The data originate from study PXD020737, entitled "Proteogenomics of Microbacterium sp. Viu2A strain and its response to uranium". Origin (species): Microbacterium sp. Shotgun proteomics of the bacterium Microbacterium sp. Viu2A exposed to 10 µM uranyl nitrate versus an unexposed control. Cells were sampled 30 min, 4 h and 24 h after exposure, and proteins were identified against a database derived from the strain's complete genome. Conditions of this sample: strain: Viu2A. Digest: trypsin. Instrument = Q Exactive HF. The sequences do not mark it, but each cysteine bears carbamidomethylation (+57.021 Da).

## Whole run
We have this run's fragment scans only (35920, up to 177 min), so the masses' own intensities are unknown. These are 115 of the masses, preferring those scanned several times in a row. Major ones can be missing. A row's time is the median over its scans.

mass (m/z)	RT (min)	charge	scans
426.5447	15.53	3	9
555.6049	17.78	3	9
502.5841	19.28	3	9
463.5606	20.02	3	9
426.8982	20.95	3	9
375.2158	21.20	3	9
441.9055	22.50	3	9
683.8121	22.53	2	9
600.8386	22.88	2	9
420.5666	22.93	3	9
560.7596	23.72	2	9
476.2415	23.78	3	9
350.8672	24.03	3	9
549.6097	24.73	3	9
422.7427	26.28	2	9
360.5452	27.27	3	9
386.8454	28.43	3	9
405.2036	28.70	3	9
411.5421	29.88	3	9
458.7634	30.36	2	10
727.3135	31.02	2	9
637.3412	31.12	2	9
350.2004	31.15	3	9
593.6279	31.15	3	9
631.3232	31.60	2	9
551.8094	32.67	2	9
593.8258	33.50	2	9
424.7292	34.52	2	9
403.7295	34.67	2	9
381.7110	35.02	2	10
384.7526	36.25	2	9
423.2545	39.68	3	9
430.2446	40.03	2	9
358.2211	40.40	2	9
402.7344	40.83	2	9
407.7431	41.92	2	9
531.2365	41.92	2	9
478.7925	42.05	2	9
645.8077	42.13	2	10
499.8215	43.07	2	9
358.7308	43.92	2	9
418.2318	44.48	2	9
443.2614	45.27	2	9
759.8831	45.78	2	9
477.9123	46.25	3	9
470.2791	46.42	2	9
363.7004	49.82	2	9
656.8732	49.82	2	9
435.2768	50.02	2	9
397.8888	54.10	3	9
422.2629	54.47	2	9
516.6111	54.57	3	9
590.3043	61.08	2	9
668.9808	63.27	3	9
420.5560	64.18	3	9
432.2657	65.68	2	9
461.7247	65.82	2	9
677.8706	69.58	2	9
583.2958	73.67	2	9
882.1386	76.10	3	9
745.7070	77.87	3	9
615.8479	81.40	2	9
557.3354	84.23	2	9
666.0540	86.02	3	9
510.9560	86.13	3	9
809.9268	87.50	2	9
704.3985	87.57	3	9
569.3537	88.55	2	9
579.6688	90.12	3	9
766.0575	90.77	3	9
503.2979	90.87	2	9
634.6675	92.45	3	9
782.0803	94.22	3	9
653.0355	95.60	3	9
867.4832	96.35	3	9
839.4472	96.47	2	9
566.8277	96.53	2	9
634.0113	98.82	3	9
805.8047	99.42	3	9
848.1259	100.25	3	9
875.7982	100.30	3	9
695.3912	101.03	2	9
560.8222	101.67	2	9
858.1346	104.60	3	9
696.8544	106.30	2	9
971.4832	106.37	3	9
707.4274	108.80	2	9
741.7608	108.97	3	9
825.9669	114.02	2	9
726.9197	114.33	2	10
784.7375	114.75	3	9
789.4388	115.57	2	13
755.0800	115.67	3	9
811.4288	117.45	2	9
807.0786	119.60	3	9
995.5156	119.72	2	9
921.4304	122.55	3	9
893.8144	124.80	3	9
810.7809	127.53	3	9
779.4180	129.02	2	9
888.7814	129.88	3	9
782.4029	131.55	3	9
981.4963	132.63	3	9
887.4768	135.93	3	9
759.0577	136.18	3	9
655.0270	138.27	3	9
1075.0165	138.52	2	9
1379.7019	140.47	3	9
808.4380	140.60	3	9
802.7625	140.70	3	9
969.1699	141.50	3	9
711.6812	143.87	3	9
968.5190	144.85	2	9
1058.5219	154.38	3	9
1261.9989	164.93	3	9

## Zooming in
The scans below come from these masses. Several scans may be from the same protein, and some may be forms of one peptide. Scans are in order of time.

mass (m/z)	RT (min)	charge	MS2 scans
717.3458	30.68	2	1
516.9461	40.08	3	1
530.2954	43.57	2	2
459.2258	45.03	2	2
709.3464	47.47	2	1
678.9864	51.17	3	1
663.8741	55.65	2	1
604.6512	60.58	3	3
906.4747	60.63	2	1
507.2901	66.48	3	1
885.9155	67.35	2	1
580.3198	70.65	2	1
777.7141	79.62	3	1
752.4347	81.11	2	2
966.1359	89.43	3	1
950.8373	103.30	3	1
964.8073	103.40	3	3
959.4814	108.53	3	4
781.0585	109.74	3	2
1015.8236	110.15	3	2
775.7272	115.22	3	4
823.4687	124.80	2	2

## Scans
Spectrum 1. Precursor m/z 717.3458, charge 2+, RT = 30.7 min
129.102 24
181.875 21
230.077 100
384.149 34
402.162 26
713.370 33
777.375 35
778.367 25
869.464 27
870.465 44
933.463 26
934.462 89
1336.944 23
Assignment: DNATVGVGM(ox)GQVNR
Confidence in the match: fairly high, 90%
Alternatives: none in contention
From: Bifunctional phosphoribosylaminoimidazolecarboxamide formyltransferase/IMP cyclohydrolase (purH, A0ACD4B8Z2, Microbacterium maritypicum)
Fragment assignments:
b2: 230.077
y7: 777.375
b4-H2O: 384.149
y7-CH4SO: 713.370
y9-CH4SO: 869.464
b4: 402.162
y9: 933.463

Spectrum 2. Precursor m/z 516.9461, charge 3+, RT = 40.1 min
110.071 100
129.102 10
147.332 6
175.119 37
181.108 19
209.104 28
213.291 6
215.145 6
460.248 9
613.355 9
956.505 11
Assignment: HADLRPGATAVIGDR
Confidence in the match: fairly high, 90%
Alternatives: none in contention
From: Isopeptide-forming domain-containing fimbrial protein (NMQ05_00730, A0ACD4B607, Microbacterium maritypicum)
Fragment assignments:
immonium H: 110.071
y1: 175.119
b2: 209.104
a2: 181.108
y10: 956.505
y12++: 613.355
y4: 460.248

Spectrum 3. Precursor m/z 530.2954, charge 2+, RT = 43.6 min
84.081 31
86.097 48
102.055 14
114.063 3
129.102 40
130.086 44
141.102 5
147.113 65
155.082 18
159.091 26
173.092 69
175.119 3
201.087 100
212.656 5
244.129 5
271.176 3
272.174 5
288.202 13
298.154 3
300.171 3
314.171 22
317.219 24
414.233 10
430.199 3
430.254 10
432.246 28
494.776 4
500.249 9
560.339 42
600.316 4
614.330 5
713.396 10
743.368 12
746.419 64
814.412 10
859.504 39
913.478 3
Assignment: AELWKDAVK
Confidence in the match: high, 99%
Alternatives: none in contention
From: Fumarate hydratase class II (fumC, A0AAD3X3T4, Microbacterium maritypicum)
Fragment assignments:
b2: 201.087
a2: 173.092
y1: 147.113
y6: 746.419
immonium L/I: 86.097
y1-NH3: 130.086
y5: 560.339
y1-H2O: 129.102
y7: 859.504
immonium K-NH3: 84.081
y4: 432.246
immonium W: 159.091
y3: 317.219
b3: 314.171
immonium E: 102.055
b6: 743.368
y7++: 430.254
b7: 814.412
y4-H2O: 414.233
b4: 500.249
internal KD: 244.129
internal LW-CO: 272.174
y8++: 494.776
internal LW: 300.171
b8: 913.478

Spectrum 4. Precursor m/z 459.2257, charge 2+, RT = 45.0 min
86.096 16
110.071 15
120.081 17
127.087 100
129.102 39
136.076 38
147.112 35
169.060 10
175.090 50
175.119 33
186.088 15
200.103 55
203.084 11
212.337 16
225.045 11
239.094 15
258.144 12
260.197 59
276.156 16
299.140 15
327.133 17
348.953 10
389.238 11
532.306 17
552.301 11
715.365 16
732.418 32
Assignment: AMYYIEK
Confidence in the match: high, 99%
Alternatives: none in contention
From: Iron-sulfur cluster-binding protein, RIESKE family (F6W70_08500, A0A4Y4B5T9, Microbacterium maritypicum)
Fragment assignments:
a2: 175.090
y1-H2O: 129.102
immonium Y: 136.076
y1: 147.112
y5: 715.365
immonium L/I: 86.096
y2: 276.156
y2-H2O: 258.144
y4: 552.301
y3: 389.238
b2: 203.084

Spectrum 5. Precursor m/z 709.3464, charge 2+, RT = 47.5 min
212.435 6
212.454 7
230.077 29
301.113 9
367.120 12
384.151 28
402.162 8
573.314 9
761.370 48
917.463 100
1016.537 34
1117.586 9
Compared with scan 1, the neutral mass is about 16.00 Da lighter. Recurring here: scan 1's b2 and b4. Shifted by that mass: scan 1's y7 to 761.370, y9 to 917.463.
Assignment: DNATVGVGMGQVNR
Confidence in the match: fairly high, 90%
Alternatives: none in contention
From: Bifunctional phosphoribosylaminoimidazolecarboxamide formyltransferase/IMP cyclohydrolase (purH, A0ACD4B8Z2, Microbacterium maritypicum)
Fragment assignments:
y9: 917.463
y7: 761.370
y10: 1016.537
b2: 230.077
b4-H2O: 384.151
y5: 573.314
b3: 301.113
y11: 1117.586
b4: 402.162

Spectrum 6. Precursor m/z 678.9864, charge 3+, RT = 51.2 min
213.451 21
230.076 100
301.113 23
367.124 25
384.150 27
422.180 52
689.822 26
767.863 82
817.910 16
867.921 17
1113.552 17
Assignment: DNATVGVGMGQVNRVDSCR
Confidence in the match: fairly high, 90%
Alternatives: none in contention
From: Bifunctional phosphoribosylaminoimidazolecarboxamide formyltransferase/IMP cyclohydrolase (purH, A0ACD4B8Z2, Microbacterium maritypicum)
Fragment assignments:
b2: 230.076
y14++: 767.863
y3: 422.180
b4-H2O: 384.150
y12++: 689.822
b3: 301.113
y16++: 867.921

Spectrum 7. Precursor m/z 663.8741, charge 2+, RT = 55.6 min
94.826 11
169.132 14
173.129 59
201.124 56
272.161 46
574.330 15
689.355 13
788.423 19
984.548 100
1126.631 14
Assignment: TVAAPVVDGTQLR
Confidence in the match: high, 99%
Alternatives: none in contention
From: Isopeptide-forming domain-containing fimbrial protein (NMQ05_00730, A0ACD4B607, Microbacterium maritypicum)
Fragment assignments:
y9: 984.548
a2: 173.129
b2: 201.124
b3: 272.161
y7: 788.423
y5: 574.330
y11: 1126.631
y6: 689.355

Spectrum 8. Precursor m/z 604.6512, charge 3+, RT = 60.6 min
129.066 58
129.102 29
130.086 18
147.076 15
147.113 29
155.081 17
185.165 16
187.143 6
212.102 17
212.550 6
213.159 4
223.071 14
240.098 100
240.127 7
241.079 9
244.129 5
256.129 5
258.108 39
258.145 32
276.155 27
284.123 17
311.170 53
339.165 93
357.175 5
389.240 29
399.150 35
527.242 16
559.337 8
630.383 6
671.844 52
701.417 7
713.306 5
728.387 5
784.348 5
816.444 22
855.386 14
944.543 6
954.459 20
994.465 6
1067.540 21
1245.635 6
Assignment: EQVLPGEDKDAAAVLEK
Confidence in the match: high, 99%
Alternatives: none in contention
From: NAD(P)H-quinone dehydrogenase (F6W70_15255, A0AAD3ZYS6, Microbacterium maritypicum)
Fragment assignments:
b2-H2O: 240.098
b3-H2O: 339.165
y13++: 671.844
b2: 258.108
internal PGED: 399.150
y2-H2O: 258.145
y1: 147.113
y1-H2O: 129.102
y3: 389.240
y2: 276.155
y8: 816.444
y1-NH3: 130.086
internal PG: 155.081
internal PGE: 284.123
internal PGEDK: 527.242
internal VL-CO: 185.165
b2-NH3: 241.079
y5: 559.337
y7: 701.417
y12: 1245.635
y6: 630.383
y9: 944.543
b3: 357.175
y14++: 728.387
internal DK: 244.129
internal VL: 213.159

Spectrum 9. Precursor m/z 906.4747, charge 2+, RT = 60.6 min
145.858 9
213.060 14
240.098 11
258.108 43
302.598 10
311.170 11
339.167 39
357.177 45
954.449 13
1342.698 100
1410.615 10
Assignment: EQVLPGEDKDAAAVLEK
Confidence in the match: low, 60%
Alternatives: none in contention
From: NAD(P)H-quinone dehydrogenase (F6W70_15255, A0AAD3ZYS6, Microbacterium maritypicum), if the peptide is right
Fragment assignments:
y13: 1342.698
b3: 357.177
b2: 258.108
b3-H2O: 339.167
b2-H2O: 240.098

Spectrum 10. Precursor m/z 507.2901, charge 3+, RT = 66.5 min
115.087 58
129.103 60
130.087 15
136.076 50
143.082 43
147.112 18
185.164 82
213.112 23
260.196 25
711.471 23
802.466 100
Assignment: AAYDM(ox)IKPAVAIIK
Confidence in the match: fairly high, 90%
Alternatives: none in contention
From: Bifunctional phosphoribosylaminoimidazolecarboxamide formyltransferase/IMP cyclohydrolase (purH, A0ACD4B8Z2, Microbacterium maritypicum)
Fragment assignments:
y1-H2O: 129.103
a2: 115.087
immonium Y: 136.076
b2: 143.082
y2: 260.196
y7: 711.471
y1: 147.112
y1-NH3: 130.087

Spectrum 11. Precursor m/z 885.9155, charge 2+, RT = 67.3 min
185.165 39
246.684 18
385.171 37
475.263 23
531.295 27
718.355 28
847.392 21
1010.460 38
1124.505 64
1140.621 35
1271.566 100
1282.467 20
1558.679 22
Assignment: LVDTAFNYENEGSVGR
Confidence in the match: fairly high, 90%
Alternatives: none in contention
From: Aldo/keto reductase (PWF71_07550, A0AAJ5VE29, Microbacterium maritypicum)
Fragment assignments:
y11: 1271.566
y10: 1124.505
a2: 185.165
y9: 1010.460
y7: 718.355
y5: 475.263
y14: 1558.679
y8: 847.392

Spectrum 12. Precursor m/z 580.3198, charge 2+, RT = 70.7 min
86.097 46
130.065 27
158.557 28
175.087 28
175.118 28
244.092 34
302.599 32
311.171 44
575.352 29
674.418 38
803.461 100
Assignment: ADGIEVTSLVR
Confidence in the match: high, 99%
Alternatives: none in contention
From: Epimerase (MLI01_20010, A0A4Y4B649, Microbacterium maritypicum)
Fragment assignments:
y7: 803.461
immonium L/I: 86.097
y6: 674.418
b3: 244.092
y5: 575.352
y1: 175.118

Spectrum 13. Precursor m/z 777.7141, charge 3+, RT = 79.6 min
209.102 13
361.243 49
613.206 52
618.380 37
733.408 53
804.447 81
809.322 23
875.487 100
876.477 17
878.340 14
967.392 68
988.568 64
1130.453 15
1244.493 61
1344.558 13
Assignment: AHECDPVSAYGGVIAAN(deam)GTVTLK
Confidence in the match: high, 99%
Alternatives: none in contention
From: Bifunctional phosphoribosylaminoimidazolecarboxamide formyltransferase/IMP cyclohydrolase (purH, A0ACD4B8Z2, Microbacterium maritypicum)
Fragment assignments:
y9: 875.487
y8: 804.447
b9: 967.392
y10: 988.568
b12: 1244.493
y7: 733.408
b5: 613.206
y3: 361.243
y6: 618.380
b7: 809.322
b10: 1130.453
b8-H2O: 878.340
b2: 209.102

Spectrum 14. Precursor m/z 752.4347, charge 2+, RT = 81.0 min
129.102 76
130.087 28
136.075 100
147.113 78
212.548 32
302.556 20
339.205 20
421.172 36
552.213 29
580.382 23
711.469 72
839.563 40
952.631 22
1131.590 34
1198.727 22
Assignment: AAYDMIKPAVAIIK
Confidence in the match: high, 99%
Alternatives: none in contention
From: Bifunctional phosphoribosylaminoimidazolecarboxamide formyltransferase/IMP cyclohydrolase (purH, A0ACD4B8Z2, Microbacterium maritypicum)
Fragment assignments:
immonium Y: 136.075
y1: 147.113
y1-H2O: 129.102
y7: 711.469
y8: 839.563
b4: 421.172
b11: 1131.590
b5: 552.213
y1-NH3: 130.087
y11: 1198.727
internal PAVA: 339.205

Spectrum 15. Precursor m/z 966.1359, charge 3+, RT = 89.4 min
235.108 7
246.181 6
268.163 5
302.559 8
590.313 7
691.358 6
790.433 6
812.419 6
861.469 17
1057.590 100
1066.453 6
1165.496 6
Assignment: YAESLDCVQVNSDGSTIPVAVTASGEVK
Confidence in the match: fairly high, 90%
Alternatives: none in contention
From: Isopeptide-forming domain-containing fimbrial protein (NMQ05_00730, A0ACD4B607, Microbacterium maritypicum)
Fragment assignments:
y11: 1057.590
y9: 861.469
b2: 235.108
y6: 590.313
y7: 691.358
y8: 790.433
y2: 246.181
b9: 1066.453
internal PVA: 268.163

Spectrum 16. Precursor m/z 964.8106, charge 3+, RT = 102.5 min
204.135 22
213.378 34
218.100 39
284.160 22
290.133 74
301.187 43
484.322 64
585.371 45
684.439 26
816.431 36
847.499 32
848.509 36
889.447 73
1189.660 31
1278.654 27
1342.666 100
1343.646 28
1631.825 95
Assignment: WMGSGPNTGLGELHIPDLQPGSSIM(ox)PGK
Confidence in the match: low, 60%
Alternatives: none in contention
From: Fumarate hydratase class II (fumC, A0AAD3X3T4, Microbacterium maritypicum), if the peptide is right
Fragment assignments:
y13: 1342.666
a2: 290.133
y9: 889.447
y3: 301.187
y2: 204.135
y3-NH3: 284.160
Apparently also in the isolation window: LALPTENDNLYVTPLVR [z=2] - y4 484.322, y5 585.371, y6 684.439, y7 847.499, y10 1189.660

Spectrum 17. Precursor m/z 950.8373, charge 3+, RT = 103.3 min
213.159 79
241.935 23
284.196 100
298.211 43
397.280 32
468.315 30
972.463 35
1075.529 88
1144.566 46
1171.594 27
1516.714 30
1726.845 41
Assignment: VIALLAAETELPITEAKDHFEAQANR
Confidence in the match: low, 60%
Alternatives: none in contention
From: Fumarate hydratase class II (fumC, A0AAD3X3T4, Microbacterium maritypicum), if the peptide is right
Fragment assignments:
b3: 284.196
b2: 213.159
internal IAL: 298.211
y15: 1726.845
y8: 972.463
b4: 397.280
y13: 1516.714

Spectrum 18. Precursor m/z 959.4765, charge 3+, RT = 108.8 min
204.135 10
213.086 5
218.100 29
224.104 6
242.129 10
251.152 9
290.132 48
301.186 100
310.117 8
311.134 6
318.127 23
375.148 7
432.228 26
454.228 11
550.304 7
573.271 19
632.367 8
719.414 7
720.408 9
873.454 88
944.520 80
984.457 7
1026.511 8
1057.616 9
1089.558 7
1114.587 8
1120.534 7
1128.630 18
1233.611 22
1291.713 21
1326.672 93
Assignment: WMGSGPNTGLGELHIPDLQPGSSIMPGK
Confidence in the match: fairly high, 90%
Alternatives: none in contention
From: Fumarate hydratase class II (fumC, A0AAD3X3T4, Microbacterium maritypicum)
Fragment assignments:
y3: 301.186
y13: 1326.672
y9: 873.454
a2: 290.132
y4: 432.228
b2: 318.127
internal PGSSIM: 573.271
internal PDLQ: 454.228
y2: 204.135
internal LH: 251.152
y11: 1114.587
b3: 375.148
internal PD: 213.086

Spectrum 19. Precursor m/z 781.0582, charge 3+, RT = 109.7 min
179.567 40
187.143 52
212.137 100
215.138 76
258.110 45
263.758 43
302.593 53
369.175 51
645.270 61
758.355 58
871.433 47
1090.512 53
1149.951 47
Assignment: GDLTLEQLDEKLDLLSM(ox)THPG
Confidence in the match: low, 60%
Alternatives: none in contention
From: Fumarate hydratase class II (fumC, A0AAD3X3T4, Microbacterium maritypicum), if the peptide is right
Fragment assignments:
y6: 645.270
y7: 758.355
b4-H2O: 369.175
y8: 871.433

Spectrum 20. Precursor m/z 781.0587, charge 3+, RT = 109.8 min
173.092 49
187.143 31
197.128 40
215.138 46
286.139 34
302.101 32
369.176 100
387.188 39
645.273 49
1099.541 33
Assignment: GDLTLEQLDEKLDLLSM(ox)THPG
Confidence in the match: fairly high, 90%
Alternatives: none in contention
From: Fumarate hydratase class II (fumC, A0AAD3X3T4, Microbacterium maritypicum)
Fragment assignments:
b4-H2O: 369.176
y2: 173.092
internal LT: 215.138
internal LT-H2O: 197.128
b4: 387.188
b3: 286.139
y10: 1099.541
internal LT-CO: 187.143

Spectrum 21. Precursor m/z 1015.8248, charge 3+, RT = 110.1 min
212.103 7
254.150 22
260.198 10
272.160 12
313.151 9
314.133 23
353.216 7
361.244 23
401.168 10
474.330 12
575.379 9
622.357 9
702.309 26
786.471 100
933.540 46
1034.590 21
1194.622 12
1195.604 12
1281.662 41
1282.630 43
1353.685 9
Assignment: GLTVNSTSTPGFSPTDMASCTFPNTLTLK
Confidence in the match: fairly high, 90%
Alternatives: none in contention
From: a variant or close relative of Isopeptide-forming domain-containing fimbrial protein (NMQ05_00730, A0ACD4B607, Microbacterium maritypicum)
Fragment assignments:
y7: 786.471
y8: 933.540
y11: 1281.662
y3: 361.244
internal PTD: 314.133
b3-H2O: 254.150
y9: 1034.590
b3: 272.160
y10: 1194.622
y4: 474.330
internal SPTD: 401.168
y2: 260.198
internal PNT: 313.151
y5: 575.379
internal PN: 212.103
b4-H2O: 353.216

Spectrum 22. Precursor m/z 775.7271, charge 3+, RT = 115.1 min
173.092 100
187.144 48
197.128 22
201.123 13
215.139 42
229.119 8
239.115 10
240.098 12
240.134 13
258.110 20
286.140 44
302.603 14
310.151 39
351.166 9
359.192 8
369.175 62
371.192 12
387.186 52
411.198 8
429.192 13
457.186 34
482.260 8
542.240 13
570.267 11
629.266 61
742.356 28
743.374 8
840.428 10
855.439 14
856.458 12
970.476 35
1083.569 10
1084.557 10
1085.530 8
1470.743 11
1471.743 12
Compared with scan 20, this peptide measures about 15.99 Da lighter. The peaks in common include scan 20's b3, b4 and y2.
Assignment: GDLTLEQLDEKLDLLSMTHPG
Confidence in the match: high, 99%
Alternatives: none in contention
From: Fumarate hydratase class II (fumC, A0AAD3X3T4, Microbacterium maritypicum)
Fragment assignments:
y2: 173.092
b4-H2O: 369.175
y6: 629.266
b4: 387.186
internal LT-CO: 187.144
b3: 286.140
internal LT: 215.139
y3: 310.151
internal SMTH: 457.186
y7: 742.356
internal LT-H2O: 197.128
internal EQ: 258.110
y8: 855.439
y5: 542.240
internal LS: 201.123
internal EQ-H2O: 240.098
internal LEQ: 371.192
b13 isotope: 1471.743
b13: 1470.743
internal TH: 239.115
a4: 359.192
y4: 411.198
b5-H2O: 482.260
internal DL: 229.119

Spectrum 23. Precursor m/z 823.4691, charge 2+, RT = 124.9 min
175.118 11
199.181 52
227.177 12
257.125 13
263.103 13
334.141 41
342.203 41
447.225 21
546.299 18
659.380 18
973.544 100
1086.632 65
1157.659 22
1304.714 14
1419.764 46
Assignment: LIDFAISNLINSGLR
Confidence in the match: high, 99%
Alternatives: none in contention
From: Glucose-1-phosphate adenylyltransferase (glgC, A0ACD4BAA2, Microbacterium maritypicum)
Fragment assignments:
y9: 973.544
y10: 1086.632
a2: 199.181
y13: 1419.764
internal DFA: 334.141
b3: 342.203
y11: 1157.659
internal IDFA: 447.225
y5: 546.299
y6: 659.380
y12: 1304.714
internal DF: 263.103
b2: 227.177
y1: 175.118

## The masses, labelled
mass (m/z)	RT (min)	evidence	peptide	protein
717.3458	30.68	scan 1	DNATVGVGM(ox)GQVNR	purH
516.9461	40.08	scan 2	HADLRPGATAVIGDR	Isopeptide-forming domain-containing fimbrial protein (A0ACD4B607)
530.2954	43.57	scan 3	AELWKDAVK	fumC
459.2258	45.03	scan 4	AMYYIEK	Iron-sulfur cluster-binding protein, RIESKE family (A0A4Y4B5T9)
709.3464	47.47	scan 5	DNATVGVGMGQVNR	purH
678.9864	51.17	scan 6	DNATVGVGMGQVNRVDSCR	purH
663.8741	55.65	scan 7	TVAAPVVDGTQLR	Isopeptide-forming domain-containing fimbrial protein (A0ACD4B607)
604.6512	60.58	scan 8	EQVLPGEDKDAAAVLEK	NAD(P)H-quinone dehydrogenase (A0AAD3ZYS6)
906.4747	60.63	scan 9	EQVLPGEDKDAAAVLEK (uncertain)	NAD(P)H-quinone dehydrogenase (A0AAD3ZYS6), if the peptide is right
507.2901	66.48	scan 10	AAYDM(ox)IKPAVAIIK	purH
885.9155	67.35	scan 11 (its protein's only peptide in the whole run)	LVDTAFNYENEGSVGR	Aldo/keto reductase (A0AAJ5VE29) (rests on one peptide)
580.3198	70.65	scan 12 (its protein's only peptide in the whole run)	ADGIEVTSLVR	Epimerase (A0A4Y4B649) (rests on one peptide)
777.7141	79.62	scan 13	AHECDPVSAYGGVIAAN(deam)GTVTLK	purH
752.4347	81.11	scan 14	AAYDMIKPAVAIIK	purH
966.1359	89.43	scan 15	YAESLDCVQVNSDGSTIPVAVTASGEVK	Isopeptide-forming domain-containing fimbrial protein (A0ACD4B607)
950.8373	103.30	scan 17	VIALLAAETELPITEAKDHFEAQANR (uncertain)	fumC, if the peptide is right
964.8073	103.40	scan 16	WMGSGPNTGLGELHIPDLQPGSSIM(ox)PGK (uncertain)	fumC, if the peptide is right
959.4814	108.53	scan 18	WMGSGPNTGLGELHIPDLQPGSSIMPGK	fumC
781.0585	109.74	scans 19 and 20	GDLTLEQLDEKLDLLSM(ox)THPG	fumC
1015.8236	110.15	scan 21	GLTVNSTSTPGFSPTDMASCTFPNTLTLK	a variant or close relative of Isopeptide-forming domain-containing fimbrial protein (A0ACD4B607)
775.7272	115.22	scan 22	GDLTLEQLDEKLDLLSMTHPG	fumC
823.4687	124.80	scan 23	LIDFAISNLINSGLR	glgC

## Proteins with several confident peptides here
- Scans 1, 5, 6, 10, 13 and 14: 4 peptides of Bifunctional phosphoribosylaminoimidazolecarboxamide formyltransferase/IMP cyclohydrolase (purH, A0ACD4B8Z2, Microbacterium maritypicum). These scans cover residues 276-289, 314-336 and 446-464 of its 535 residues.
- Scans 2, 7, 15 and 21: 4 peptides of Isopeptide-forming domain-containing fimbrial protein (NMQ05_00730, A0ACD4B607, Microbacterium maritypicum) or of its close relatives.
- Scans 3, 18, 20 and 22: 3 peptides of Fumarate hydratase class II (fumC, A0AAD3X3T4, Microbacterium maritypicum). These scans cover residues 171-179, 293-320 and 444-464 of its 464 residues. Scans 16, 17 and 19 may belong here too.